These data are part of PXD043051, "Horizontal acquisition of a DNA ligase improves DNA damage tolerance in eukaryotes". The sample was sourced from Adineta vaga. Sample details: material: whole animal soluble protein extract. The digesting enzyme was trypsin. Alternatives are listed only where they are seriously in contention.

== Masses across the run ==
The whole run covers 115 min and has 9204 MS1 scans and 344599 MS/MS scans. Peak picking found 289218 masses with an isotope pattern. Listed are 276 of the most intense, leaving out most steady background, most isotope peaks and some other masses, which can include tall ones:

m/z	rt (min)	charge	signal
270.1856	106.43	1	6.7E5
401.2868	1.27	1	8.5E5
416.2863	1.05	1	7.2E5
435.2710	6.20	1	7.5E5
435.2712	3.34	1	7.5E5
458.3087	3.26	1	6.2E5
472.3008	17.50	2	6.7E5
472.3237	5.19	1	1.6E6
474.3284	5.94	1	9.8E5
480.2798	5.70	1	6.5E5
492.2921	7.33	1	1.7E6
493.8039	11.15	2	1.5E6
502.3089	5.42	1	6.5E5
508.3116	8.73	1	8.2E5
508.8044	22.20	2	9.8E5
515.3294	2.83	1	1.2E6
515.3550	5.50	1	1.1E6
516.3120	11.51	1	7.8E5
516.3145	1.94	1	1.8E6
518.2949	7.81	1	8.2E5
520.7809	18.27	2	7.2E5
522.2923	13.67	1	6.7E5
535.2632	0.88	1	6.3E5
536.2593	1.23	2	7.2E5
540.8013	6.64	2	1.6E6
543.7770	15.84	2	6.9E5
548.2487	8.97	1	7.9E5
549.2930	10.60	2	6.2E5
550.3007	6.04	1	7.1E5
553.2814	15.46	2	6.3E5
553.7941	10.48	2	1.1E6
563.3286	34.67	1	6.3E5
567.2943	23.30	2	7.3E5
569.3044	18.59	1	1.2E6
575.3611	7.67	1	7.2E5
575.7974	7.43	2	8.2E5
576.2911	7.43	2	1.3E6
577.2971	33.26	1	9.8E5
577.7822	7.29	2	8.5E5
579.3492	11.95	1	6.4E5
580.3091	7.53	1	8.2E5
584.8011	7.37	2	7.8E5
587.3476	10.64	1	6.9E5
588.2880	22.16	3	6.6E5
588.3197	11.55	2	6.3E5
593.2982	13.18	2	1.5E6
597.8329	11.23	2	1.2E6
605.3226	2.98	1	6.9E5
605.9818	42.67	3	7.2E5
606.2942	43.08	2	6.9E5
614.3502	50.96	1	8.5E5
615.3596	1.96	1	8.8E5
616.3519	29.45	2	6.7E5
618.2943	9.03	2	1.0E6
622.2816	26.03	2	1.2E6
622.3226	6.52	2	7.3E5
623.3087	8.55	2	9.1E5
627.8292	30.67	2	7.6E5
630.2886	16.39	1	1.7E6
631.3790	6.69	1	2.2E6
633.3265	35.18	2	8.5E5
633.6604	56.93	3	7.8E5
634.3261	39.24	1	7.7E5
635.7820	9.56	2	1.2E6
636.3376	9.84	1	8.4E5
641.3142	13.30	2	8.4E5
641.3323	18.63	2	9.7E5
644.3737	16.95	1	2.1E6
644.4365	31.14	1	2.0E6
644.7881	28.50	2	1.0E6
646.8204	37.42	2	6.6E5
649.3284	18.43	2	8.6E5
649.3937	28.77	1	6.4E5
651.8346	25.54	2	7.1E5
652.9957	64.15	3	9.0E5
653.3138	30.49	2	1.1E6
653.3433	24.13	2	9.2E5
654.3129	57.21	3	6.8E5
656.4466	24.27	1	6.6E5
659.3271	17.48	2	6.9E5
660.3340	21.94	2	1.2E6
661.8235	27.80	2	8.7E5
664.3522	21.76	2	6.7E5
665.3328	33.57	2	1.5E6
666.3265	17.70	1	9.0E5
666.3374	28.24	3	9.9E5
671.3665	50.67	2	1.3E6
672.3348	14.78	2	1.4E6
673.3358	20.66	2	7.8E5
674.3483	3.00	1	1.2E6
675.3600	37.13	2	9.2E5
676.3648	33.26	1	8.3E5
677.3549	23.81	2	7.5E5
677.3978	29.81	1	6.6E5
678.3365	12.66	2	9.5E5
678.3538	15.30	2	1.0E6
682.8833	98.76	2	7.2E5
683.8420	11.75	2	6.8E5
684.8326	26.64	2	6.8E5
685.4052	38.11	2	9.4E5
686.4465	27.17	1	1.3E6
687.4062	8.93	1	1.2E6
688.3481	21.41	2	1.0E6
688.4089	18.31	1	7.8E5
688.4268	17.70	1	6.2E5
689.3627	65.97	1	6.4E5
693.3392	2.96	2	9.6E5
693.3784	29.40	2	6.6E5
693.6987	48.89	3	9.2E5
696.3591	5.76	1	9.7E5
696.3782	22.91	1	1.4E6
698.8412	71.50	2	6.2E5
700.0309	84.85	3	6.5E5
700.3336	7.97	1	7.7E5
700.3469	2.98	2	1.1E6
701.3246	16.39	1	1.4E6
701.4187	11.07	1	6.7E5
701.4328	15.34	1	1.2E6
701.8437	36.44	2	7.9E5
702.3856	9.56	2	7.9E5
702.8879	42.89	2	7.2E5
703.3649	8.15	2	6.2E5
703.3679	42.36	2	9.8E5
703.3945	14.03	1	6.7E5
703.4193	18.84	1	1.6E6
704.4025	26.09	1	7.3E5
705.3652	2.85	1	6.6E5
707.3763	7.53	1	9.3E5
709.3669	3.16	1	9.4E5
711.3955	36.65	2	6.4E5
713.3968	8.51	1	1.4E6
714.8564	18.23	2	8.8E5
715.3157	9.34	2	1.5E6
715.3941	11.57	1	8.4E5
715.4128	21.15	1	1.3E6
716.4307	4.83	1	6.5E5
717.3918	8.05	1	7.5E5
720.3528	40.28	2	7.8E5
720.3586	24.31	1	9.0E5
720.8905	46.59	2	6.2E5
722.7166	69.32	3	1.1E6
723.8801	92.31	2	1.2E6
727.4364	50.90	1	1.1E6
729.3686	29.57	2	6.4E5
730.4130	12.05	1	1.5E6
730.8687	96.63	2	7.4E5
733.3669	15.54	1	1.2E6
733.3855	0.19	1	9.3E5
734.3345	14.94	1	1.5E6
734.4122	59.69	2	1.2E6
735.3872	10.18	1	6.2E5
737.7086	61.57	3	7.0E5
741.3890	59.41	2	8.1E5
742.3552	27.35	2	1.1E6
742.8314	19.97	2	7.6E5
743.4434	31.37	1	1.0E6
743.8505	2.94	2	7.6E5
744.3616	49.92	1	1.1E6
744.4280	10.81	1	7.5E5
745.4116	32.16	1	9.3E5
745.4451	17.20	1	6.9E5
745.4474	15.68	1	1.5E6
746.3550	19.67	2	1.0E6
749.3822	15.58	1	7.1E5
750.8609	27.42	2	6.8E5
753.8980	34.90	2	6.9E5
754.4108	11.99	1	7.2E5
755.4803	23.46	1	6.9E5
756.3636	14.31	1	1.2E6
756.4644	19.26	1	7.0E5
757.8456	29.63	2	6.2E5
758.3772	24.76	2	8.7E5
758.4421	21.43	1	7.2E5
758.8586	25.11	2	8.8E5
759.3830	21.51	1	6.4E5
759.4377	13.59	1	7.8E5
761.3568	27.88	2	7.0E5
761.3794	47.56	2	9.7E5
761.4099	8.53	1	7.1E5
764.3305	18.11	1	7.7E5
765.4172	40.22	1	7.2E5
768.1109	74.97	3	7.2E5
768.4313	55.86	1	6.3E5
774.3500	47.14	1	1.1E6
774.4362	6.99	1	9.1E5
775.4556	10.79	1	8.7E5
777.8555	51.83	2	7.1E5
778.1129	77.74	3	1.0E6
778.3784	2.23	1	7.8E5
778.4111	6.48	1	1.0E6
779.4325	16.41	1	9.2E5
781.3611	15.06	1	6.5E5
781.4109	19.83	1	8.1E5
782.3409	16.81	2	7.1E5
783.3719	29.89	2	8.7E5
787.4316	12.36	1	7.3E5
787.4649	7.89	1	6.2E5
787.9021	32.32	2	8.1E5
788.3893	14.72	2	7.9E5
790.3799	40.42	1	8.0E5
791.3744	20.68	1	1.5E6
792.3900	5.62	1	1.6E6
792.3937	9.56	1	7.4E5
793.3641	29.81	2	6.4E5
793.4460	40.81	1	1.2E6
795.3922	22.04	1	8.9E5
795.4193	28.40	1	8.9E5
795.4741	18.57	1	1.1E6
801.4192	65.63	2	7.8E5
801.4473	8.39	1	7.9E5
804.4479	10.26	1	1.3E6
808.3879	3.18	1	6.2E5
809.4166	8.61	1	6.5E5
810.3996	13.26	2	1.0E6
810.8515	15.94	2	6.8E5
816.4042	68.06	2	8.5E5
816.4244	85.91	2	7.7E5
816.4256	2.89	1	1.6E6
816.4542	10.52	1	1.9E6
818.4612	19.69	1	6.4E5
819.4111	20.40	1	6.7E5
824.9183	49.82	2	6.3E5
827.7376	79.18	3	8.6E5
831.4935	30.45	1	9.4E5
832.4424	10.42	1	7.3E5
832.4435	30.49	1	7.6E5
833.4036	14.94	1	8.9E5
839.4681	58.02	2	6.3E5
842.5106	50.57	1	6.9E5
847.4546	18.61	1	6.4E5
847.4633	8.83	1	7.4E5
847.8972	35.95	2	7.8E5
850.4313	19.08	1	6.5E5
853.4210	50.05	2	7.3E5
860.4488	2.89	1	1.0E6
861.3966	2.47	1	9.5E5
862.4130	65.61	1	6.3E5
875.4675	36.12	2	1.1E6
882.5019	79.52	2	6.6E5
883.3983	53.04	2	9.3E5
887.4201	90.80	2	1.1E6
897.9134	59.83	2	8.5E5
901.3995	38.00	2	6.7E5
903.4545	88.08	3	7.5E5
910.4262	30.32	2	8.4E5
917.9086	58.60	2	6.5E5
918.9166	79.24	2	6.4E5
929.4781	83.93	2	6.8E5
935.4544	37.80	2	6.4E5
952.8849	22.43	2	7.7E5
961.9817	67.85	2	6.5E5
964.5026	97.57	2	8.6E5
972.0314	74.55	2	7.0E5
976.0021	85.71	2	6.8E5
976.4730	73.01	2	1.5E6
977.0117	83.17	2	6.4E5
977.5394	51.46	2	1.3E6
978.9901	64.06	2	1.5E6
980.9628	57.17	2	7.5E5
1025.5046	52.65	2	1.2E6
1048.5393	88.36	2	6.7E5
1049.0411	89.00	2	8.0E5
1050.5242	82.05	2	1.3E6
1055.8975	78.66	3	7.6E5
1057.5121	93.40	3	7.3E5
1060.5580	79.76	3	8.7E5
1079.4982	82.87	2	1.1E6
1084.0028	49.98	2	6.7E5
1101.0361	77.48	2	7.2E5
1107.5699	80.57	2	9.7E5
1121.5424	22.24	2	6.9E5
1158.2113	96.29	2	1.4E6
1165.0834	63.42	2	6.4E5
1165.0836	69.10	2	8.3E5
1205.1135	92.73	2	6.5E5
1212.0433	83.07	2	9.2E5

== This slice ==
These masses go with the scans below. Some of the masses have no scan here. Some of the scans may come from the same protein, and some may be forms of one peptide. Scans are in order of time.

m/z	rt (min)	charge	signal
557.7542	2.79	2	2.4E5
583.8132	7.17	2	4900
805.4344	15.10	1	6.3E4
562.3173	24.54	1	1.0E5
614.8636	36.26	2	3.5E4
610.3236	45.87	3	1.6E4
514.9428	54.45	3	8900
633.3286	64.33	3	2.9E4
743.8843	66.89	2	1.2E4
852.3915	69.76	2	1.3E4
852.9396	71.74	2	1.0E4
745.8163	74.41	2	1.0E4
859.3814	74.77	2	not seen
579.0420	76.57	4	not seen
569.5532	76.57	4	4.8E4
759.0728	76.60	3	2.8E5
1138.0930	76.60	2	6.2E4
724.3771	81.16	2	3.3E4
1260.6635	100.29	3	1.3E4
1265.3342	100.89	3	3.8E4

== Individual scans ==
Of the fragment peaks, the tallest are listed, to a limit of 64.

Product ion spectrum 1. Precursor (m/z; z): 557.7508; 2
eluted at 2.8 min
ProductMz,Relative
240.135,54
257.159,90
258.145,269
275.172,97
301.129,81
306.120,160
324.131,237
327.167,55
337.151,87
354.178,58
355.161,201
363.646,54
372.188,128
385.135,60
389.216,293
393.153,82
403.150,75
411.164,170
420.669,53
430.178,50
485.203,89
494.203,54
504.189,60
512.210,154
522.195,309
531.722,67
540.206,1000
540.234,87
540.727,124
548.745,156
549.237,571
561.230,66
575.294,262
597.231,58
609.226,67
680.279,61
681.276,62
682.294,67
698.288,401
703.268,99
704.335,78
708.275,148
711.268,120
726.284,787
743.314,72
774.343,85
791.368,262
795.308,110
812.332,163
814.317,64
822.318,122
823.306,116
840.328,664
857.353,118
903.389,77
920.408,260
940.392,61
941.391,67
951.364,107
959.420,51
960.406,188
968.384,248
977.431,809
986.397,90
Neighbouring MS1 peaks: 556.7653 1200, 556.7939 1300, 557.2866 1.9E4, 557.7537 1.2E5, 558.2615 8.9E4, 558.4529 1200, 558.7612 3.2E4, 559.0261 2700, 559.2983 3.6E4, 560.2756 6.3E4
Matched peaks: [(257.159, "y2-H2O"), (258.145, "y2-NH3"), (275.172, "y2"), (301.129, "internal WN"), (306.120, "b3-H2O"), (324.131, "b3"), (363.646, "b6 2+"), (372.188, "y3-NH3"), (389.216, "y3"), (393.153, "b4-H2O"), (403.150, "internal GESE"), (411.164, "b4"), (420.669, "b7 2+"), (512.210, "a5"), (522.195, "b5-H2O"), (540.206, "b5"), (548.745, "prec-H2O 2+"), (549.237, "prec-NH3 2+"), (575.294, "y4"), (698.288, "a6"), (704.335, "y5"), (708.275, "b6-H2O"), (726.284, "b6"), (774.343, "y6-NH3"), (791.368, "y6"), (812.332, "a7"), (822.318, "b7-H2O"), (823.306, "b7-NH3"), (840.328, "b7"), (903.389, "y7-NH3"), (920.408, "y7"), (940.392, "a8"), (941.391, "a8 M+1"), (951.364, "b8-NH3"), (959.420, "y8-H2O"), (960.406, "y8-NH3"), (968.384, "b8"), (977.431, "y8")]
Sequence: HGESEWNQK - 99%
From: Phosphoglycerate mutase (EDS130_LOCUS19686, A0A814DII9, Adineta ricciae)

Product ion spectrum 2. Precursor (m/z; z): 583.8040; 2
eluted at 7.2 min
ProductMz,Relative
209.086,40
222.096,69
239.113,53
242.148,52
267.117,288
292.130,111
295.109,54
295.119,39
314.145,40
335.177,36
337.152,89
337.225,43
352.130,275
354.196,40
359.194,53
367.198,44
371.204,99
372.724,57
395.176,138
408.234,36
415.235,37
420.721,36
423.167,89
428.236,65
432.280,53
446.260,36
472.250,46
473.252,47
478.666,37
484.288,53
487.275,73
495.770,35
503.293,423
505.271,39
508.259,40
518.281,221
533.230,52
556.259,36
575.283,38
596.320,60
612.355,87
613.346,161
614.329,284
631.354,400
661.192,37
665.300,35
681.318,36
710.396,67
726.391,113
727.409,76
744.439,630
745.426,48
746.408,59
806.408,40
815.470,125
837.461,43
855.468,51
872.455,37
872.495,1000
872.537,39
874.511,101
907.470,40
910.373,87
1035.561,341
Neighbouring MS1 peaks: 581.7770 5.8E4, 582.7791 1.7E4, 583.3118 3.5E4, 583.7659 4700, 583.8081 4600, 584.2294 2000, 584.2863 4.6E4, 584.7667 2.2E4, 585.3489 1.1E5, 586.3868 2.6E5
Matched peaks: [(242.148, "internal LQ"), (267.117, "a2"), (292.130, "internal YGA"), (295.109, "b2"), (352.130, "b3"), (371.204, "internal QGK(cam)"), (372.724, "y6 2+"), (395.176, "a4"), (408.234, "y7 2+"), (423.167, "b4"), (428.236, "y8-NH3 2+"), (484.288, "internal LQGK(cam)"), (503.293, "y4"), (518.281, "y9 2+"), (575.283, "prec-NH3 2+"), (614.329, "y5-NH3"), (631.354, "y5"), (727.409, "y6-NH3"), (744.439, "y6"), (815.470, "y7"), (855.468, "y8-NH3"), (872.495, "y8"), (1035.561, "y9")]
Sequence: MYGALQGK(cam)NK - 65%; MYGALQGKNK(cam) - 5%
From: Phosphoglycerate mutase (EDS130_LOCUS19686, A0A814DII9, Adineta ricciae), if the peptide is right

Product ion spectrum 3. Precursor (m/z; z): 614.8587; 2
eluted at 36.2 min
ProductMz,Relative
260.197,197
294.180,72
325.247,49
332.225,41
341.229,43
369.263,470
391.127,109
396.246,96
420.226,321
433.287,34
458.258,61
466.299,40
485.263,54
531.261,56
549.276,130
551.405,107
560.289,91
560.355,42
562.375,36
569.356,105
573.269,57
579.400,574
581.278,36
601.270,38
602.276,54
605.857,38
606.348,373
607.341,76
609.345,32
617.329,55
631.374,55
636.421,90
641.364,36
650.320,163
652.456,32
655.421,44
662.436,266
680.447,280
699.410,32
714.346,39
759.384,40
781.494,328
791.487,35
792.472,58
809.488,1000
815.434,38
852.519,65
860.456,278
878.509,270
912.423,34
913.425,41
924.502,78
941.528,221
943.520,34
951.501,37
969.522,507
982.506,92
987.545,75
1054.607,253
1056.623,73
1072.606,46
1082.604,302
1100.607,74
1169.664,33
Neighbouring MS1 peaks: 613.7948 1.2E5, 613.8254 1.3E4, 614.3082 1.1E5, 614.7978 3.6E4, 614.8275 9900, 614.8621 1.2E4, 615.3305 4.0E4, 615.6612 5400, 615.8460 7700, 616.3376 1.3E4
Matched peaks: [(260.197, "y2"), (369.263, "b3"), (391.127, "internal TEC(cam)"), (396.246, "b7-H2O 2+"), (420.226, "y3"), (485.263, "b8 2+"), (531.261, "y4-H2O"), (549.276, "y4"), (551.405, "a5"), (562.375, "b5-NH3"), (579.400, "b5"), (601.270, "internal PLTEC(cam)"), (605.857, "prec-H2O 2+"), (606.348, "prec-NH3 2+"), (650.320, "y5"), (652.456, "a6"), (662.436, "b6-H2O"), (680.447, "b6"), (714.346, "internal PLTEC(cam)L"), (781.494, "a7"), (791.487, "b7-H2O"), (792.472, "b7-NH3"), (809.488, "b7"), (860.456, "y7"), (941.528, "a8"), (951.501, "b8-H2O"), (969.522, "b8"), (1054.607, "y9-H2O"), (1072.606, "y9"), (1082.604, "b9")]
Sequence: RVLPLTEC(cam)LK - 99%
From: Phosphoglycerate mutase (EDS130_LOCUS19686, A0A814DII9, Adineta ricciae)

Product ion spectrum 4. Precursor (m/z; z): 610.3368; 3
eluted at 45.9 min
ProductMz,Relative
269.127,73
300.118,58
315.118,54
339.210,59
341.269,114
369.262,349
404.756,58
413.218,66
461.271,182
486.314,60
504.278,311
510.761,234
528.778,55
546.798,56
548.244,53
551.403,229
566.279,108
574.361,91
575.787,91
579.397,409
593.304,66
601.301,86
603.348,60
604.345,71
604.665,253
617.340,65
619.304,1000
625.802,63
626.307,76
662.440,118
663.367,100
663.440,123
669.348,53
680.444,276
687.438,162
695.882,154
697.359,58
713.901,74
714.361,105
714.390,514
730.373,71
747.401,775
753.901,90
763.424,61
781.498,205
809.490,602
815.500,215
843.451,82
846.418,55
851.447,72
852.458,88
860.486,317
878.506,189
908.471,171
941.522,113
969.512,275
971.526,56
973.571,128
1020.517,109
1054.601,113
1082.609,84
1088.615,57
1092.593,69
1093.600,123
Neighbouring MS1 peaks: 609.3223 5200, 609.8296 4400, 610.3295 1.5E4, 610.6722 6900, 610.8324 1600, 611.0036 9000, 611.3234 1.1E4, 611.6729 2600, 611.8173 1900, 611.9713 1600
Against scan 3, this peptide measures about 600.29 Da heavier. The peaks in common include scan 3's b3, b5, b6, b7, b8 and b9. Shifted by that mass: scan 3's y2 to 860.486 (y7 here), y3 to 1020.517 (y8 here).
Matched peaks: [(341.269, "a3"), (369.262, "b3"), (504.278, "y4"), (510.761, "y8 2+"), (551.403, "a5"), (566.279, "y9-H2O 2+"), (579.397, "b5"), (601.301, "y5-H2O"), (604.665, "prec-NH3 3+"), (619.304, "y5"), (625.802, "y10 2+"), (626.307, "y10 2+ M+1"), (662.440, "b6-H2O"), (663.367, "b11 2+"), (680.444, "b6"), (730.373, "y6-NH3"), (747.401, "y6"), (763.424, "b13 2+"), (781.498, "a7"), (809.490, "b7"), (843.451, "y7-NH3"), (860.486, "y7"), (941.522, "a8"), (969.512, "b8"), (1020.517, "y8"), (1082.609, "b9")]
Sequence: RVLPLTEC(cam)LKDTVER - 99%
From: Phosphoglycerate mutase (EDS130_LOCUS19686, A0A814DII9, Adineta ricciae)
Probable second peptide in the scan: LNVNGGAIALGHPLGGSGAR/3 at m/z 611.00, with y7 617.340, y8 714.390, y9 851.447, y10 908.471, y12 1092.593

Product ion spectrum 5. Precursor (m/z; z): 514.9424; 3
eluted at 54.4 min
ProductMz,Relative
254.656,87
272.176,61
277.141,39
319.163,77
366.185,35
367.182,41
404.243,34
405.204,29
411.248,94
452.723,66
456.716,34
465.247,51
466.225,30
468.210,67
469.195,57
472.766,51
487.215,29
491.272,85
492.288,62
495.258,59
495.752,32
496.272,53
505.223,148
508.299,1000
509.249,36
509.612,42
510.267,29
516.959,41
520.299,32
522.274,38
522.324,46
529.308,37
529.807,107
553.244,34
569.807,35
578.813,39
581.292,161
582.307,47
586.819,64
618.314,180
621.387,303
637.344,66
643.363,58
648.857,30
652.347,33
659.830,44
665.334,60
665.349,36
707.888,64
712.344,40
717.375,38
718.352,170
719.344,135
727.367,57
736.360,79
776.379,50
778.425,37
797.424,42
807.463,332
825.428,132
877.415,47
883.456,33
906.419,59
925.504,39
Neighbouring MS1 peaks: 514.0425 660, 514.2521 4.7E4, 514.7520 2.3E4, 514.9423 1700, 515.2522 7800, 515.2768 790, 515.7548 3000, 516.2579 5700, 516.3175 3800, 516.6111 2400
Matched peaks: [(254.656, "y4 2+"), (404.243, "y6 2+"), (411.248, "y3"), (452.723, "b7-H2O 2+"), (468.210, "b4-H2O"), (469.195, "b4-NH3"), (472.766, "y7 2+"), (491.272, "y4-NH3"), (508.299, "y4"), (529.308, "y8 2+"), (581.292, "b5-H2O"), (586.819, "y9 2+"), (621.387, "y5"), (643.363, "y10 2+"), (707.888, "y11 2+"), (718.352, "b6-H2O"), (719.344, "b6-NH3"), (736.360, "b6"), (807.463, "y6")]
Sequence: QELDLHWIPVHR - 99%
From: Phosphoglycerate mutase (EDS130_LOCUS19686, A0A814DII9, Adineta ricciae)

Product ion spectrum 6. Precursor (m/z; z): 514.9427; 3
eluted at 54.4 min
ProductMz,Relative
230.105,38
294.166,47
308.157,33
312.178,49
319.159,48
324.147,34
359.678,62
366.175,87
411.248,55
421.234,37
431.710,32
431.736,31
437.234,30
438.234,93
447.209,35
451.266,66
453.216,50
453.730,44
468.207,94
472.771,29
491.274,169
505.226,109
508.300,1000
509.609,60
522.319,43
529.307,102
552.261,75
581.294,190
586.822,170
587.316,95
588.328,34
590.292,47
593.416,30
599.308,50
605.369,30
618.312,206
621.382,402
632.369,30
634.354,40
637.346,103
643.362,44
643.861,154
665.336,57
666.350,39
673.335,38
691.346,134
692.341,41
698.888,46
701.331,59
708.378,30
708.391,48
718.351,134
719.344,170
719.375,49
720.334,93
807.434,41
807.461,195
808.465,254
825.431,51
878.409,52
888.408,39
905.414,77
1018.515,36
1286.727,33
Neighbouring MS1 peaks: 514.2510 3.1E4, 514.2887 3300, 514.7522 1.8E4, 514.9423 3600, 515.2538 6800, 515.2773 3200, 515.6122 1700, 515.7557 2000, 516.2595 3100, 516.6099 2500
Same precursor as scan 5 and at about the same time. Recurring here: scan 5's y3, y4, y5, y6, y7 2+, y8 2+, y9 2+ and y10 2+.
Matched peaks: [(294.166, "y2-H2O"), (312.178, "y2"), (324.147, "internal HW"), (359.678, "b6-H2O 2+"), (366.175, "internal DLH"), (411.248, "y3"), (437.234, "internal LHW"), (453.216, "b7-NH3 2+"), (468.207, "b4-H2O"), (472.771, "y7 2+"), (491.274, "y4-NH3"), (508.300, "y4"), (529.307, "y8 2+"), (552.261, "internal DLHW"), (581.294, "b5-H2O"), (586.822, "y9 2+"), (599.308, "b5"), (621.382, "y5"), (634.354, "y10-H2O 2+"), (643.362, "y10 2+"), (698.888, "y11-H2O 2+"), (718.351, "b6-H2O"), (719.344, "b6-NH3"), (807.461, "y6"), (905.414, "b7-NH3")]
Sequence: QELDLHWIPVHR - 99%
From: Phosphoglycerate mutase (EDS130_LOCUS19686, A0A814DII9, Adineta ricciae)

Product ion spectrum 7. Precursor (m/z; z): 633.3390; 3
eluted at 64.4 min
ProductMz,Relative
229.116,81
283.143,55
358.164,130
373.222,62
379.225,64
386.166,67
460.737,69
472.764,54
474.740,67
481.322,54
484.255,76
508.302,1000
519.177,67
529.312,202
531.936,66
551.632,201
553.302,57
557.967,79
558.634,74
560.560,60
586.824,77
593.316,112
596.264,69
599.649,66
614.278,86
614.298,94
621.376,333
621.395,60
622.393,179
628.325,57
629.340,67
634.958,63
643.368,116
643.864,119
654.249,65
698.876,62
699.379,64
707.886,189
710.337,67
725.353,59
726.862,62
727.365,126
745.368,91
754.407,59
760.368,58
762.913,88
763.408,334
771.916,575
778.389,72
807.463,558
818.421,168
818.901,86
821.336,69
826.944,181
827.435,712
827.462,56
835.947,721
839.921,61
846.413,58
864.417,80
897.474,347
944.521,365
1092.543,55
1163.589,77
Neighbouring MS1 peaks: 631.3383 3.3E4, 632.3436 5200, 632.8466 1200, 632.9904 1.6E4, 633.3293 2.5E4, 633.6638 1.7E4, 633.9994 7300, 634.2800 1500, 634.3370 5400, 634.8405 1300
Relative to scan 6, this peptide measures about 355.19 Da heavier. The peaks in common include scan 6's y4, y5, y6, y7 2+, y8 2+, y9 2+ and y10 2+.
Matched peaks: [(358.164, "internal ELD"), (472.764, "y7 2+"), (484.255, "b4"), (508.302, "y4"), (529.312, "y8 2+"), (586.824, "y9 2+"), (596.264, "b5-NH3"), (621.395, "y5"), (643.368, "y10 2+"), (643.864, "y10 2+ M+1"), (698.876, "y11-H2O 2+"), (699.379, "y11-NH3 2+"), (707.886, "y11 2+"), (762.913, "y12-H2O 2+"), (763.408, "y12-NH3 2+"), (771.916, "y12 2+"), (807.463, "y6"), (826.944, "y13-H2O 2+"), (827.435, "y13-NH3 2+"), (835.947, "y13 2+"), (944.521, "y7")]
Sequence: NIQQELDLHWIPVHR - 99%
From: Phosphoglycerate mutase (EDS130_LOCUS19686, A0A814DII9, Adineta ricciae)

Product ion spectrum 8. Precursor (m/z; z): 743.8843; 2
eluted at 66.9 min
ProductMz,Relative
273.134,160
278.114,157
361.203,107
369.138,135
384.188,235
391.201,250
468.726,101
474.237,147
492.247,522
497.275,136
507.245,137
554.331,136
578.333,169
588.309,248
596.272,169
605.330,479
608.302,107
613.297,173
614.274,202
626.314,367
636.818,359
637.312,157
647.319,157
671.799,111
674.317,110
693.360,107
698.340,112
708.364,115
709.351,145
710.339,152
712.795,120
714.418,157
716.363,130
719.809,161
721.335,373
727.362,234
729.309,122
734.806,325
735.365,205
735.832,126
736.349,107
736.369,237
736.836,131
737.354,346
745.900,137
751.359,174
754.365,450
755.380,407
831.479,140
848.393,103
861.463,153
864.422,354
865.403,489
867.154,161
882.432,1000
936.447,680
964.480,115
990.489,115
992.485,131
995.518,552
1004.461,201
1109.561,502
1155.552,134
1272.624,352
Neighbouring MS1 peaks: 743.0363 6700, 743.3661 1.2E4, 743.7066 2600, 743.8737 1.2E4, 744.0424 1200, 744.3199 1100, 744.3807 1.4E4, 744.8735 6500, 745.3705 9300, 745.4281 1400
Matched peaks: [(278.114, "internal YN"), (384.188, "y3"), (391.201, "internal LYN"), (474.237, "b4-H2O"), (492.247, "b4"), (497.275, "y4"), (588.309, "b5-NH3"), (605.330, "b5"), (608.302, "y5-H2O"), (626.314, "y5"), (636.818, "y10 2+"), (693.360, "y11 2+"), (716.363, "b6-NH3"), (735.365, "prec-NH3 2+"), (736.369, "y6-H2O"), (737.354, "y6-NH3"), (754.365, "y6"), (864.422, "y7-H2O"), (865.403, "y7-NH3"), (882.432, "y7"), (990.489, "b8"), (995.518, "y8"), (1109.561, "y9"), (1272.624, "y10")]
Sequence: TLYNIQQELDLH - 99%
From: Phosphoglycerate mutase (EDS130_LOCUS19686, A0A814DII9, Adineta ricciae)

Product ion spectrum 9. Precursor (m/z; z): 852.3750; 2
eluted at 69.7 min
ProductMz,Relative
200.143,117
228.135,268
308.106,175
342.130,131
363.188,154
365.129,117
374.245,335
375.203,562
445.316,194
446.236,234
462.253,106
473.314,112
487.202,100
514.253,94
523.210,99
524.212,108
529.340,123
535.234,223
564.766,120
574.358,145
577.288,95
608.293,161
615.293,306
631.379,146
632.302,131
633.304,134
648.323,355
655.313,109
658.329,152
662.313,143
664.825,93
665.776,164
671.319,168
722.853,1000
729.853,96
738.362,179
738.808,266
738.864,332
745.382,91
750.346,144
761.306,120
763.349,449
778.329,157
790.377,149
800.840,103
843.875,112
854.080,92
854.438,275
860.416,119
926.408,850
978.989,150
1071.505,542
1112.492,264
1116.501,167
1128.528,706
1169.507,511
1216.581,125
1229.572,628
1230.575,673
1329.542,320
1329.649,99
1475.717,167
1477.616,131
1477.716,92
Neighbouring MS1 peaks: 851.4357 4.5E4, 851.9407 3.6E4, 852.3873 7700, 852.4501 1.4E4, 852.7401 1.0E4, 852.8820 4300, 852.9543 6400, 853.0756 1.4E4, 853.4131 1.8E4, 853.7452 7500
Matched peaks: [(200.143, "a2"), (228.135, "b2"), (365.129, "internal FC(cam)G"), (375.203, "b3"), (462.253, "y4"), (535.234, "b4"), (577.288, "y5"), (648.323, "y6"), (738.808, "y12 2+"), (761.306, "b6-NH3"), (763.349, "y7"), (778.329, "b6"), (843.875, "prec-NH3 2+"), (926.408, "y8"), (1112.492, "y9"), (1169.507, "y10"), (1329.542, "y11")]
Sequence: NLFC(cam)GWYDADLSDK - 99%
From: a variant or close relative of Phosphoglycerate mutase (EDS130_LOCUS19686, A0A814DII9, Adineta ricciae)

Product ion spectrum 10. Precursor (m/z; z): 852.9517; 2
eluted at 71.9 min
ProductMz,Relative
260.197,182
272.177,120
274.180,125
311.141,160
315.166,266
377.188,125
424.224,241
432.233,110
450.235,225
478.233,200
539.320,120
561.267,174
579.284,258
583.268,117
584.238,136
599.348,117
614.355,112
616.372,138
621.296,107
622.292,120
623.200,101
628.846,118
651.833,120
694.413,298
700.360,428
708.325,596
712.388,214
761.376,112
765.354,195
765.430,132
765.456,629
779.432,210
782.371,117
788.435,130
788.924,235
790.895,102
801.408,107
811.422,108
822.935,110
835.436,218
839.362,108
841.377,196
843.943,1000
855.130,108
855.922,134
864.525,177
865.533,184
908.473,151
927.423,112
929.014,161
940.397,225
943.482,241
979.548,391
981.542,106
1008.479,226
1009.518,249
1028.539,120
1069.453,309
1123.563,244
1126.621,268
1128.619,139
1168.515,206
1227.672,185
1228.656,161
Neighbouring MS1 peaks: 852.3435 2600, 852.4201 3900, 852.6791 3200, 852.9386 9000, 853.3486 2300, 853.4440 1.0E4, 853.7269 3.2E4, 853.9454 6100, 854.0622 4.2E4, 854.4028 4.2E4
Matched peaks: [(260.197, "y2"), (315.166, "b3"), (450.235, "a4"), (478.233, "b4"), (561.267, "b5-H2O"), (579.284, "b5"), (621.296, "b11-H2O 2+"), (694.413, "y6"), (765.456, "y7"), (779.432, "y14-H2O 2+"), (788.435, "y14 2+"), (841.377, "b7"), (843.943, "prec-H2O 2+"), (864.525, "y8"), (865.533, "y8 M+1"), (979.548, "y9"), (1126.621, "y10"), (1227.672, "y11")]
Sequence: EKGYTFDVAFTSVLK - 99%
From: Phosphoglycerate mutase (EDS130_LOCUS19686, A0A814DII9, Adineta ricciae)

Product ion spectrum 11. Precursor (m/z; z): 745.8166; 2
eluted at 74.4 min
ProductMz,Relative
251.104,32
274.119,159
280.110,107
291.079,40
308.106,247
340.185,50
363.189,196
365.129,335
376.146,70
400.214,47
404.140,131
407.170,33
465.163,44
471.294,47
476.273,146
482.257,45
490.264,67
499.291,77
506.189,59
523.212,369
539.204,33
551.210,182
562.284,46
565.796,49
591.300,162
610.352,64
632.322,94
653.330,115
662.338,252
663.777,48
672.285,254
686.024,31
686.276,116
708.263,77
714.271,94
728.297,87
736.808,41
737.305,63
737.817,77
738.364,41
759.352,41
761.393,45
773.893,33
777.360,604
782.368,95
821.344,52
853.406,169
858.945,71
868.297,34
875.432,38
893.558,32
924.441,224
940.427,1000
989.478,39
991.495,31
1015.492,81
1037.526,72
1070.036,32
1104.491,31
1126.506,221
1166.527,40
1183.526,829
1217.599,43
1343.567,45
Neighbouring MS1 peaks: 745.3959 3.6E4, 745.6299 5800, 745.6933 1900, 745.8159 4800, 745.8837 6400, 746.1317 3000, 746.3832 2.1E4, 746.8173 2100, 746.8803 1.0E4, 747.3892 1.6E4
Matched peaks: [(280.110, "a2"), (308.106, "b2"), (363.189, "y3"), (365.129, "b3"), (404.140, "internal C(cam)GW"), (407.170, "internal GWY"), (465.163, "internal YDAD"), (476.273, "y4"), (523.212, "a4"), (551.210, "b4"), (591.300, "y5"), (662.338, "y6"), (663.777, "y11-NH3 2+"), (672.285, "y11 2+"), (686.276, "a5"), (714.271, "b5"), (736.808, "prec-H2O 2+"), (737.305, "prec-NH3 2+"), (759.352, "y7-H2O"), (777.360, "y7"), (940.427, "y8"), (1126.506, "y9"), (1183.526, "y10"), (1343.567, "y11")]
Sequence: FC(cam)GWYDADLSEK - 99%
From: Phosphoglycerate mutase (EDS130_LOCUS19686, A0A814DII9, Adineta ricciae)

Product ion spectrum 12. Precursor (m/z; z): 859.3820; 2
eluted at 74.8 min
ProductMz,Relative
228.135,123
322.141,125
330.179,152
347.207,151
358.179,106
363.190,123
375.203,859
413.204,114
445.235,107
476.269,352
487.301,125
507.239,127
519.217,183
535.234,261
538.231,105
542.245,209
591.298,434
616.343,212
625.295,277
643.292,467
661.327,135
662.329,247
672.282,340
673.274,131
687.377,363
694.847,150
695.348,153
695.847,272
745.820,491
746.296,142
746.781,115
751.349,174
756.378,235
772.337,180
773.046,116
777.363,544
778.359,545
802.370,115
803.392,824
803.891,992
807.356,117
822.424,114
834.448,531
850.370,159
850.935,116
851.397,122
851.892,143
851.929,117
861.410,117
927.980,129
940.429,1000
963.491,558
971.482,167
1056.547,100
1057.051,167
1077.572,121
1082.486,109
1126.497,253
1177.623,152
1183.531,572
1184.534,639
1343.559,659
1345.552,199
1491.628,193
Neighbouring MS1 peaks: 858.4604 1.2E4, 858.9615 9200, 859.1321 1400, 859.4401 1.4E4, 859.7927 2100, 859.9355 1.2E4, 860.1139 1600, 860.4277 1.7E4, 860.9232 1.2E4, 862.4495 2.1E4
Relative to scan 11, this peptide measures about 227.13 Da heavier. The peaks in common include scan 11's y5, y6, y7, y8, y9, y10, y11 and y11 2+. Shifted by that mass: scan 11's b2 to 535.234 (b4 here).
Matched peaks: [(228.135, "b2"), (347.207, "a3"), (358.179, "b3-NH3"), (363.190, "y3"), (375.203, "b3"), (476.269, "y4"), (507.239, "a4"), (535.234, "b4"), (591.298, "y5"), (662.329, "y6"), (672.282, "y11 2+"), (745.820, "y12 2+"), (777.363, "y7"), (778.359, "y7 M+1"), (802.370, "y13 2+"), (850.370, "prec-H2O 2+"), (940.429, "y8"), (1126.497, "y9"), (1183.531, "y10"), (1184.534, "y10 M+1"), (1343.559, "y11")]
Sequence: NLFC(cam)GWYDADLSEK - 99%
From: Phosphoglycerate mutase (EDS130_LOCUS19686, A0A814DII9, Adineta ricciae)

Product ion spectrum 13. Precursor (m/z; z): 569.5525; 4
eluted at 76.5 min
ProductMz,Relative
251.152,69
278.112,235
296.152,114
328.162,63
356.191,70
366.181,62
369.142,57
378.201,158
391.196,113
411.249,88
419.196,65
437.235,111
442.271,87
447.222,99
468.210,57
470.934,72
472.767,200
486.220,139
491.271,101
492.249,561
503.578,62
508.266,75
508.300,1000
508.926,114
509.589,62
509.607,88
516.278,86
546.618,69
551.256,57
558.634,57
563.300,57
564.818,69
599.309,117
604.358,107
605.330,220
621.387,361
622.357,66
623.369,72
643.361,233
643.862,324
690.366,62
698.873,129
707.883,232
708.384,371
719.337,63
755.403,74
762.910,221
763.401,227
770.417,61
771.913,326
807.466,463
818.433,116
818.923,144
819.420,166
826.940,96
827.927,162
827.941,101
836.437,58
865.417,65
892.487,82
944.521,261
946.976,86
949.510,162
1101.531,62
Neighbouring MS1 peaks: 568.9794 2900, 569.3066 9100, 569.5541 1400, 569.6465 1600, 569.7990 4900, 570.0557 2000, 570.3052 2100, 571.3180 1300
Against scan 7, this peptide measures about 377.19 Da heavier. The peaks in common include that scan's y4, y5, y6, y7, y7 2+, y10 2+, y11 2+ and y12 2+.
Matched peaks: [(251.152, "internal LH"), (278.112, "internal YN"), (356.191, "internal NIQ"), (366.181, "internal DLH"), (378.201, "b3"), (391.196, "internal LYN"), (411.249, "y3"), (472.767, "y7 2+"), (486.220, "internal QELD"), (491.271, "y4-NH3"), (492.249, "b4"), (508.300, "y4"), (604.358, "y5-NH3"), (605.330, "b5"), (621.387, "y5"), (643.361, "y10 2+"), (643.862, "y10 2+ M+1"), (698.873, "y11-H2O 2+"), (707.883, "y11 2+"), (708.384, "y11 2+ M+1"), (762.910, "y12-H2O 2+"), (763.401, "y12-NH3 2+"), (771.913, "y12 2+"), (807.466, "y6"), (818.923, "b13-H2O 2+"), (819.420, "b13-H2O 2+ M+1"), (826.940, "y13-H2O 2+"), (827.927, "b13 2+"), (892.487, "y14 2+"), (944.521, "y7"), (949.510, "y15 2+")]
Sequence: TLYNIQQELDLHWIPVHR - 99%
From: Phosphoglycerate mutase (EDS130_LOCUS19686, A0A814DII9, Adineta ricciae)

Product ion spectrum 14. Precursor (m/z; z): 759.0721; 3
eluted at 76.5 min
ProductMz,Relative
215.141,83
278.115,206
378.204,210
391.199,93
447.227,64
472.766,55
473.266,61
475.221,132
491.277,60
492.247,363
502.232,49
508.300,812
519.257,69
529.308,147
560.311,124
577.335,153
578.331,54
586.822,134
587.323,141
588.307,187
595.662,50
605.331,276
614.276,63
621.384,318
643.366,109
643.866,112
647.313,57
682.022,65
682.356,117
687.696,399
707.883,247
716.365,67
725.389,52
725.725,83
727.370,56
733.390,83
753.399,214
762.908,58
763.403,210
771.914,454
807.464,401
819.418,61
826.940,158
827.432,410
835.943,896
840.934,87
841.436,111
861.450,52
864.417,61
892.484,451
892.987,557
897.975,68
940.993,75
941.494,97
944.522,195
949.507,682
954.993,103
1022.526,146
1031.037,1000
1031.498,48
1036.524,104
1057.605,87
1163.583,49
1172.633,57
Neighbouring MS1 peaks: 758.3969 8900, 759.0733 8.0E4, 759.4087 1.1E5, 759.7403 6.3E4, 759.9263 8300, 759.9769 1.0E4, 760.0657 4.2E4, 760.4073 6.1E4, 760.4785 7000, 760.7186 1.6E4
The same neutral mass as scan 13, at another charge and at about the same time. Shared peaks include that scan's y6, y7, y7 2+, y10 2+, y11 2+, y12 2+, y14 2+ and y15 2+.
Matched peaks: [(215.141, "b2"), (278.115, "internal YN"), (378.204, "b3"), (391.199, "internal LYN"), (472.766, "y7 2+"), (473.266, "y7 2+ M+1"), (475.221, "b4-NH3"), (491.277, "y4-NH3"), (492.247, "b4"), (508.300, "y4"), (519.257, "internal YNIQ"), (529.308, "y8 2+"), (577.335, "a5"), (586.822, "y9 2+"), (587.323, "b5-H2O"), (588.307, "b5-NH3"), (605.331, "b5"), (621.384, "y5"), (643.366, "y10 2+"), (643.866, "y10 2+ M+1"), (687.696, "y16 3+"), (707.883, "y11 2+"), (716.365, "b6-NH3"), (725.389, "y17 3+"), (725.725, "y17 3+ M+1"), (733.390, "b6"), (753.399, "prec-NH3 3+"), (762.908, "y12-H2O 2+"), (763.403, "y12-NH3 2+"), (771.914, "y12 2+"), (807.464, "y6"), (826.940, "y13-H2O 2+"), (827.432, "y13-NH3 2+"), (835.943, "y13 2+"), (861.450, "b7"), (892.484, "y14 2+"), (892.987, "y14 2+ M+1"), (940.993, "y15-NH3 2+"), (941.494, "y15-NH3 2+ M+1"), (944.522, "y7"), (949.507, "y15 2+"), (1022.526, "y16-NH3 2+"), (1031.037, "y16 2+"), (1057.605, "y8"), (1172.633, "y9")]
Sequence: TLYNIQQELDLHWIPVHR - 99%
From: Phosphoglycerate mutase (EDS130_LOCUS19686, A0A814DII9, Adineta ricciae)

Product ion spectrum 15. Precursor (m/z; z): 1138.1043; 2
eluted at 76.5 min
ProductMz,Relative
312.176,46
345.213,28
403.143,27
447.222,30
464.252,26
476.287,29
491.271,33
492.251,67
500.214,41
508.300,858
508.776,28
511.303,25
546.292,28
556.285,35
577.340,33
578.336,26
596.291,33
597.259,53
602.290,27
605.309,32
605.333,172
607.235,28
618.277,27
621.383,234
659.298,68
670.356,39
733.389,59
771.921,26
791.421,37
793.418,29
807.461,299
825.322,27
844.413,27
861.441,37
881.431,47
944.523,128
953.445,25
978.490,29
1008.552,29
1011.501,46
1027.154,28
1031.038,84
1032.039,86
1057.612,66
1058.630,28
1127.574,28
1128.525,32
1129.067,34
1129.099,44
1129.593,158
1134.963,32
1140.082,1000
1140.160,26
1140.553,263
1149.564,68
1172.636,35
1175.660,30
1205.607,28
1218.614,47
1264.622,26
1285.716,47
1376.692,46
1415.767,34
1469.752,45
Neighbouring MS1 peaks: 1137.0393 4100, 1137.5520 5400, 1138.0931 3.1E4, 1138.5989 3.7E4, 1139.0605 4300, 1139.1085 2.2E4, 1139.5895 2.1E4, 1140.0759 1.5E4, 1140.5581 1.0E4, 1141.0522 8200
Same neutral mass as scan 14, in a different charge state and at about the same time. Recurring here: that scan's y4, y5, y6, y7, y8, y9, y12 2+ and y16 2+.
Matched peaks: [(312.176, "y2"), (464.252, "a4"), (491.271, "y4-NH3"), (492.251, "b4"), (508.300, "y4"), (577.340, "a5"), (605.333, "b5"), (621.383, "y5"), (733.389, "b6"), (771.921, "y12 2+"), (807.461, "y6"), (844.413, "b7-NH3"), (861.441, "b7"), (944.523, "y7"), (1031.038, "y16 2+"), (1057.612, "y8"), (1129.099, "prec-H2O 2+"), (1129.593, "prec-NH3 2+"), (1172.636, "y9"), (1218.614, "b10"), (1285.716, "y10")]
Sequence: TLYNIQQELDLHWIPVHR - 99%
From: Phosphoglycerate mutase (EDS130_LOCUS19686, A0A814DII9, Adineta ricciae)

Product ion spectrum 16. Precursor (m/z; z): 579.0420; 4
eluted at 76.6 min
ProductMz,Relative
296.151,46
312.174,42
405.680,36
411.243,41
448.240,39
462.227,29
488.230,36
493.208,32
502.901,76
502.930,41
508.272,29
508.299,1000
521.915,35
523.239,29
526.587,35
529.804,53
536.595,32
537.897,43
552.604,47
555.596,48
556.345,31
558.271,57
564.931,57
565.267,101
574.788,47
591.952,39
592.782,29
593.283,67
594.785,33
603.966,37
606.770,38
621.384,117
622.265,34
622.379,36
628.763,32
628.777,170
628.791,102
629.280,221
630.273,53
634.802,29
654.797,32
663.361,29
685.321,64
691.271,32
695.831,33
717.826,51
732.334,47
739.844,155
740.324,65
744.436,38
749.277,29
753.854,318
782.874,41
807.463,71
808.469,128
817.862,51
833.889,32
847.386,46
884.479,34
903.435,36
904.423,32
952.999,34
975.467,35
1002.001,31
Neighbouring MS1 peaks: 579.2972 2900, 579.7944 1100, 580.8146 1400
Matched peaks: [(312.174, "y2"), (411.243, "y3"), (508.299, "y4"), (574.788, "prec-NH3 4+"), (621.384, "y5"), (753.854, "b12 2+"), (807.463, "y6"), (903.435, "b14 2+")]
Sequence: TLYNIQQELDLHWIPVHR with a calcium ion in place of two protons (+37.947 Da); the site is not settled - 40%
From: Phosphoglycerate mutase (EDS130_LOCUS19686, A0A814DII9, Adineta ricciae), if the peptide is right

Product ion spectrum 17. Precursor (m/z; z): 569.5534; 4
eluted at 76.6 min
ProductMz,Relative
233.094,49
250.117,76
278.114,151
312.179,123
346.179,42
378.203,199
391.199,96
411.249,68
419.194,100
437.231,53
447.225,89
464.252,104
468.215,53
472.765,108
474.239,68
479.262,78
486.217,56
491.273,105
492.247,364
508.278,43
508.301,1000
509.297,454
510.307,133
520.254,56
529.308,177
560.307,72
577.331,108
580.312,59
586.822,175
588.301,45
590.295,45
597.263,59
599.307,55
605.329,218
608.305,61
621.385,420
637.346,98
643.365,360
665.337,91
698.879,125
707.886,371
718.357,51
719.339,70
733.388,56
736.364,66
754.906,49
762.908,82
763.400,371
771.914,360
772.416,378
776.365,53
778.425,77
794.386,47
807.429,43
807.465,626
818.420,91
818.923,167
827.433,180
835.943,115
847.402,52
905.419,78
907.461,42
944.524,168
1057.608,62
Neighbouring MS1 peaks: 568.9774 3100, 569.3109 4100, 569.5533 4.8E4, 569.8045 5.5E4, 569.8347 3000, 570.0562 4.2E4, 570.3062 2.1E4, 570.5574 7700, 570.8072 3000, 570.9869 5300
The same precursor as scan 13 and at about the same time. The peaks in common include scan 13's y4, y5, y6, y7, y7 2+, y10 2+, y11 2+ and y12 2+.
Matched peaks: [(250.117, "internal YN-CO"), (278.114, "internal YN"), (312.179, "y2"), (378.203, "b3"), (391.199, "internal LYN"), (411.249, "y3"), (437.231, "internal LHW"), (464.252, "y7-NH3 2+"), (472.765, "y7 2+"), (474.239, "b4-H2O"), (479.262, "internal LDLH"), (491.273, "y4-NH3"), (492.247, "b4"), (508.301, "y4"), (529.308, "y8 2+"), (586.822, "y9 2+"), (588.301, "b5-NH3"), (605.329, "b5"), (621.385, "y5"), (643.365, "y10 2+"), (698.879, "y11-H2O 2+"), (707.886, "y11 2+"), (733.388, "b6"), (762.908, "y12-H2O 2+"), (763.400, "y12-NH3 2+"), (771.914, "y12 2+"), (772.416, "y12 2+ M+1"), (807.465, "y6"), (827.433, "y13-NH3 2+"), (835.943, "y13 2+"), (944.524, "y7"), (1057.608, "y8")]
Sequence: TLYNIQQELDLHWIPVHR - 99%
From: Phosphoglycerate mutase (EDS130_LOCUS19686, A0A814DII9, Adineta ricciae)

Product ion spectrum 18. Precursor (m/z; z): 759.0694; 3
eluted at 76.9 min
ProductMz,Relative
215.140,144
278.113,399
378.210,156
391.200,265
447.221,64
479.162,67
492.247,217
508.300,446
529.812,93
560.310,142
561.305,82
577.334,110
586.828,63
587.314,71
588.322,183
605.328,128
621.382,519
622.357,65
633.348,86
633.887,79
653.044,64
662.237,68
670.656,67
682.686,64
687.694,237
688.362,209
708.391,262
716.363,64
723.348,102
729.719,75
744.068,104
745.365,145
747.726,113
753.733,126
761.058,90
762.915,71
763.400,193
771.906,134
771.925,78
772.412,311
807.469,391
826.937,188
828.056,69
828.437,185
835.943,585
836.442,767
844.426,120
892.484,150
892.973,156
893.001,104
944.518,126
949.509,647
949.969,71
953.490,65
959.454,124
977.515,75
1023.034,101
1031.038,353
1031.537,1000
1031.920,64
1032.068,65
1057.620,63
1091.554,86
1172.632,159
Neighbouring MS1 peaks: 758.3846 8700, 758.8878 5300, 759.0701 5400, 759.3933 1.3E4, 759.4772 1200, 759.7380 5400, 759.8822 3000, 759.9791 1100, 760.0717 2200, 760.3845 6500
The same neutral mass as scan 17, in a different charge state and at about the same time. Recurring here: scan 17's y4, y5, y6, y7, y8, y9 2+, y12 2+ and y13 2+.
Matched peaks: [(215.140, "b2"), (278.113, "internal YN"), (378.210, "b3"), (391.200, "internal LYN"), (492.247, "b4"), (508.300, "y4"), (577.334, "a5"), (586.828, "y9 2+"), (587.314, "b5-H2O"), (605.328, "b5"), (621.382, "y5"), (687.694, "y16 3+"), (716.363, "b6-NH3"), (762.915, "y12-H2O 2+"), (763.400, "y12-NH3 2+"), (771.906, "y12 2+"), (807.469, "y6"), (826.937, "y13-H2O 2+"), (835.943, "y13 2+"), (836.442, "y13 2+ M+1"), (844.426, "b7-NH3"), (892.484, "y14 2+"), (944.518, "y7"), (949.509, "y15 2+"), (1031.038, "y16 2+"), (1057.620, "y8"), (1172.632, "y9")]
Sequence: TLYNIQQELDLHWIPVHR - 99%
From: Phosphoglycerate mutase (EDS130_LOCUS19686, A0A814DII9, Adineta ricciae)

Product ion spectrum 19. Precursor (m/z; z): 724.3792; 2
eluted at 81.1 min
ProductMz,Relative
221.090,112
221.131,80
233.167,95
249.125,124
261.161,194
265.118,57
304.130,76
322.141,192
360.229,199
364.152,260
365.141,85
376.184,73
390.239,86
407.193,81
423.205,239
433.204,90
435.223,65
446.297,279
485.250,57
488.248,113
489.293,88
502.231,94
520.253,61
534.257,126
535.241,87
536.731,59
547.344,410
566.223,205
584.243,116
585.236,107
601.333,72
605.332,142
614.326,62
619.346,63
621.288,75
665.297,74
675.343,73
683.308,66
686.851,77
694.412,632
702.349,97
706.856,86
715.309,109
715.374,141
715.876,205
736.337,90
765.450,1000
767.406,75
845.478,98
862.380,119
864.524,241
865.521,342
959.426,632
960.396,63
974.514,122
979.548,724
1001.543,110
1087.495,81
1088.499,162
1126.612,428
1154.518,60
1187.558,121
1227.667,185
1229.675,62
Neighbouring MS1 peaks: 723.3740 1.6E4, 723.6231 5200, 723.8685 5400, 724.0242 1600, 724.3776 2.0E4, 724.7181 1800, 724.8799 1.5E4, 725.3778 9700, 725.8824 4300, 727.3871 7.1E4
Compared with scan 10, this peptide measures about 257.14 Da lighter. Recurring here: scan 10's y6, y7, y8, y9, y10 and y11. Shifted by that mass: scan 10's b4 to 221.090 (b2 here), b5 to 322.141 (b3 here), b7 to 584.243 (b5 here).
Matched peaks: [(221.090, "b2"), (249.125, "internal TF"), (265.118, "internal YT"), (304.130, "b3-H2O"), (322.141, "b3"), (364.152, "internal TFD"), (407.193, "internal AFTS"), (435.223, "internal FTSV"), (446.297, "y4"), (547.344, "y5"), (566.223, "b5-H2O"), (584.243, "b5"), (605.332, "y11-H2O 2+"), (614.326, "y11 2+"), (665.297, "b6-H2O"), (683.308, "b6"), (686.851, "y12-H2O 2+"), (694.412, "y6"), (715.374, "prec-H2O 2+"), (715.876, "prec-NH3 2+"), (736.337, "b7-H2O"), (765.450, "y7"), (864.524, "y8"), (979.548, "y9"), (1126.612, "y10"), (1227.667, "y11")]
Sequence: GYTFDVAFTSVLK - 99%
From: Phosphoglycerate mutase (EDS130_LOCUS19686, A0A814DII9, Adineta ricciae)

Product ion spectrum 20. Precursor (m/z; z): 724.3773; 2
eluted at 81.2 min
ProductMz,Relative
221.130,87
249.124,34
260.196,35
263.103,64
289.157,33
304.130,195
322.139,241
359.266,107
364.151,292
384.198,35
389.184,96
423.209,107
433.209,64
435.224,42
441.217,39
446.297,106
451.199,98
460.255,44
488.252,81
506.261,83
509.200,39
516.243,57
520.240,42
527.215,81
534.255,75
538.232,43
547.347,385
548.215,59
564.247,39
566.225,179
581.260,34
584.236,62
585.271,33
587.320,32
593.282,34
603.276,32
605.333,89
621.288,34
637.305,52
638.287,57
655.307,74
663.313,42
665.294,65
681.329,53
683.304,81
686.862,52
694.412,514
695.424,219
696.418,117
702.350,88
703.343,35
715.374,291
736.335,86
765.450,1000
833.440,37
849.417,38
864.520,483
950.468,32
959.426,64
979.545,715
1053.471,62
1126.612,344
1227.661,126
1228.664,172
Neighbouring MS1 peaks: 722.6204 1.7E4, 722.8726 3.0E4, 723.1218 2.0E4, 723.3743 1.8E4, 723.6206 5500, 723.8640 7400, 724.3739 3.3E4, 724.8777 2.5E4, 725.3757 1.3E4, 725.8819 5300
The same precursor as scan 19 and at about the same time. The peaks in common include that scan's y4, y5, y6, y7, y8, y9, y10 and y11.
Matched peaks: [(221.130, "internal TF-CO"), (249.124, "internal TF"), (260.196, "y2"), (263.103, "internal FD"), (304.130, "b3-H2O"), (322.139, "b3"), (359.266, "y3"), (364.151, "internal TFD"), (433.209, "internal FDVA"), (435.224, "internal FTSV"), (446.297, "y4"), (451.199, "b4-H2O"), (527.215, "internal YTFD"), (547.347, "y5"), (566.225, "b5-H2O"), (584.236, "b5"), (605.333, "y11-H2O 2+"), (655.307, "a6"), (665.294, "b6-H2O"), (683.304, "b6"), (686.862, "y12-H2O 2+"), (694.412, "y6"), (715.374, "prec-H2O 2+"), (736.335, "b7-H2O"), (765.450, "y7"), (864.520, "y8"), (979.545, "y9"), (1126.612, "y10"), (1227.661, "y11"), (1228.664, "y11 M+1")]
Sequence: GYTFDVAFTSVLK - 99%
From: Phosphoglycerate mutase (EDS130_LOCUS19686, A0A814DII9, Adineta ricciae)

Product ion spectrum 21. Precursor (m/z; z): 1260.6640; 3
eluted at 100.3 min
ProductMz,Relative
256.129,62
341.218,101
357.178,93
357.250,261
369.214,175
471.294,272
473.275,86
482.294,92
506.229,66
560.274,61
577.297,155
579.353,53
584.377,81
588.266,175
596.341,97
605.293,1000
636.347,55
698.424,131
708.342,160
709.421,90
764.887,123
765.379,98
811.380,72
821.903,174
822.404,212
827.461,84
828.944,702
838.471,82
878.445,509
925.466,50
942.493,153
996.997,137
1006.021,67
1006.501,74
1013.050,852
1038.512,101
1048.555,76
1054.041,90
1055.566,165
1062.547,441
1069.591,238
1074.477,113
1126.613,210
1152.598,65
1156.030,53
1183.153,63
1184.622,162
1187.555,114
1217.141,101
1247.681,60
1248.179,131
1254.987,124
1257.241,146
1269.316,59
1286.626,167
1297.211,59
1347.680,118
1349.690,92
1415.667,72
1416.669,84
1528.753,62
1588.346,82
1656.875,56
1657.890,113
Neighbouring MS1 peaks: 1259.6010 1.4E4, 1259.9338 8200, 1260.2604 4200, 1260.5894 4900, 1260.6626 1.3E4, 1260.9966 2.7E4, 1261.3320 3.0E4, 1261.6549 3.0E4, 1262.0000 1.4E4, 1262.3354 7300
Matched peaks: [(256.129, "internal PTG"), (341.218, "internal LNL"), (357.178, "internal ELN"), (357.250, "y3"), (369.214, "internal LPTG"), (471.294, "y4"), (473.275, "internal PLVY"), (506.229, "b4"), (577.297, "a5"), (579.353, "internal PTGIPL"), (584.377, "y5"), (588.266, "b5-NH3"), (605.293, "b5"), (698.424, "y6"), (827.461, "y7"), (828.944, "y14 2+"), (925.466, "y8-NH3"), (942.493, "y8"), (1013.050, "y18 2+"), (1055.566, "y9"), (1069.591, "y19 2+"), (1074.477, "b9"), (1126.613, "y20 2+"), (1183.153, "y21 2+"), (1184.622, "y10"), (1187.555, "b10"), (1247.681, "y22 2+"), (1248.179, "y22 2+ M+1"), (1254.987, "prec-NH3 3+"), (1286.626, "b11"), (1297.211, "y23 2+"), (1347.680, "y11"), (1415.667, "b12"), (1416.669, "b12 M+1"), (1528.753, "b13"), (1588.346, "y28 2+"), (1656.875, "y14")]
Sequence: YLDNVPDQEIVELNLPTGIPLVYELDENLNPIK - 99%
From: a variant or close relative of Phosphoglycerate mutase (EDS130_LOCUS19686, A0A814DII9, Adineta ricciae)

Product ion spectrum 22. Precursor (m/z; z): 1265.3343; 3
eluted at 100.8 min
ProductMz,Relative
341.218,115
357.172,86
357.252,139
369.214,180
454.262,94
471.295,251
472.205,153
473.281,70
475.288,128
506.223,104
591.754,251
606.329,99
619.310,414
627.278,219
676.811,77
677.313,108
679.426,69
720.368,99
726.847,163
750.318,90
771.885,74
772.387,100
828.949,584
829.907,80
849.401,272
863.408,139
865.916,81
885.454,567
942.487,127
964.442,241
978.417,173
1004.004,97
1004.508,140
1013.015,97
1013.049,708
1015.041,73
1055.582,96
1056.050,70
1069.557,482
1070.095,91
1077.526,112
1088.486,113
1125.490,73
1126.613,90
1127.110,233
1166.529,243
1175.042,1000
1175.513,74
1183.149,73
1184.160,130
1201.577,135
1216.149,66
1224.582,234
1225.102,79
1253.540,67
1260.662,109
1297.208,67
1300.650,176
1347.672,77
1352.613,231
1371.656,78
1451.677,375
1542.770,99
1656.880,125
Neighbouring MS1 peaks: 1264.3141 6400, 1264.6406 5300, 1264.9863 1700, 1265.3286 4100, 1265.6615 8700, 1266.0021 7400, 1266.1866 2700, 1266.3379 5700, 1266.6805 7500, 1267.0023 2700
Matched peaks: none
Sequence: unknown

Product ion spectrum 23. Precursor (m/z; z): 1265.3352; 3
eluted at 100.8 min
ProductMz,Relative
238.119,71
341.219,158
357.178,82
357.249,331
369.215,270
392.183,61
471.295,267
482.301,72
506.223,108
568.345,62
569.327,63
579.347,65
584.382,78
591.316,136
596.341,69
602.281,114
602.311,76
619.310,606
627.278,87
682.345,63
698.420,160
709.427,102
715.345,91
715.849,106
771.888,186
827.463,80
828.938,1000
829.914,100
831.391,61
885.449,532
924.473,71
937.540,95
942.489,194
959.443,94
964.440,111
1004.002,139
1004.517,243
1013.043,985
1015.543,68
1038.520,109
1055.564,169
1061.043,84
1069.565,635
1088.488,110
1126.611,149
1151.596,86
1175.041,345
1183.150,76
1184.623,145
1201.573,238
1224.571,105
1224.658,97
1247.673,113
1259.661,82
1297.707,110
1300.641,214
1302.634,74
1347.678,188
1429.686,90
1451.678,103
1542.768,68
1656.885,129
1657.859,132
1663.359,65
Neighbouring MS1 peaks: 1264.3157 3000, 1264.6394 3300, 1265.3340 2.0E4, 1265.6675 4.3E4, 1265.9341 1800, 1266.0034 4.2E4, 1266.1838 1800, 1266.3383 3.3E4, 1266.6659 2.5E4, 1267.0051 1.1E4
Matched peaks: none
Sequence: not identified

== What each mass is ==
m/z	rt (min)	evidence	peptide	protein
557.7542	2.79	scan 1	HGESEWNQK	Phosphoglycerate mutase (A0A814DII9)
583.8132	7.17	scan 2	MYGALQGK(cam)NK (uncertain)	Phosphoglycerate mutase (A0A814DII9), if the peptide is right
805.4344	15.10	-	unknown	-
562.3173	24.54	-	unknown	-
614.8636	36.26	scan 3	RVLPLTEC(cam)LK	Phosphoglycerate mutase (A0A814DII9)
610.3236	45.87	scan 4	RVLPLTEC(cam)LKDTVER	Phosphoglycerate mutase (A0A814DII9)
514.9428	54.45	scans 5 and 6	QELDLHWIPVHR	Phosphoglycerate mutase (A0A814DII9)
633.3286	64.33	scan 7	NIQQELDLHWIPVHR	Phosphoglycerate mutase (A0A814DII9)
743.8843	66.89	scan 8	TLYNIQQELDLH	Phosphoglycerate mutase (A0A814DII9)
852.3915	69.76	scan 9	NLFC(cam)GWYDADLSDK	a variant or close relative of Phosphoglycerate mutase (A0A814DII9)
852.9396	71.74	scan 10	EKGYTFDVAFTSVLK	Phosphoglycerate mutase (A0A814DII9)
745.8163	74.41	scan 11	FC(cam)GWYDADLSEK	Phosphoglycerate mutase (A0A814DII9)
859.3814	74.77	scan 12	NLFC(cam)GWYDADLSEK	Phosphoglycerate mutase (A0A814DII9)
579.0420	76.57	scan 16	TLYNIQQELDLHWIPVHR and a calcium ion in place of two protons (+37.947 Da), position not fixed by the fragments (only a guess)	Phosphoglycerate mutase (A0A814DII9), if the peptide is right
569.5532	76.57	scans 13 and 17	TLYNIQQELDLHWIPVHR	Phosphoglycerate mutase (A0A814DII9)
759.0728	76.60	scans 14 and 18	TLYNIQQELDLHWIPVHR	Phosphoglycerate mutase (A0A814DII9)
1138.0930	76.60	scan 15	TLYNIQQELDLHWIPVHR	Phosphoglycerate mutase (A0A814DII9)
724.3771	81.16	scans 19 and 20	GYTFDVAFTSVLK	Phosphoglycerate mutase (A0A814DII9)
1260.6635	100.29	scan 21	YLDNVPDQEIVELNLPTGIPLVYELDENLNPIK	a variant or close relative of Phosphoglycerate mutase (A0A814DII9)
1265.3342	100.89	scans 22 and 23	unknown	-

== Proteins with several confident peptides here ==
- Scans 1, 3, 4, 5, 6, 7, 8, 9, 10, 11, 12, 13, 14, 15, 17, 18, 19, 20 and 21: 13 peptides of Phosphoglycerate mutase (EDS130_LOCUS19686, A0A814DII9, Adineta ricciae) or of its close relatives. Scans 2 and 16 may belong here too.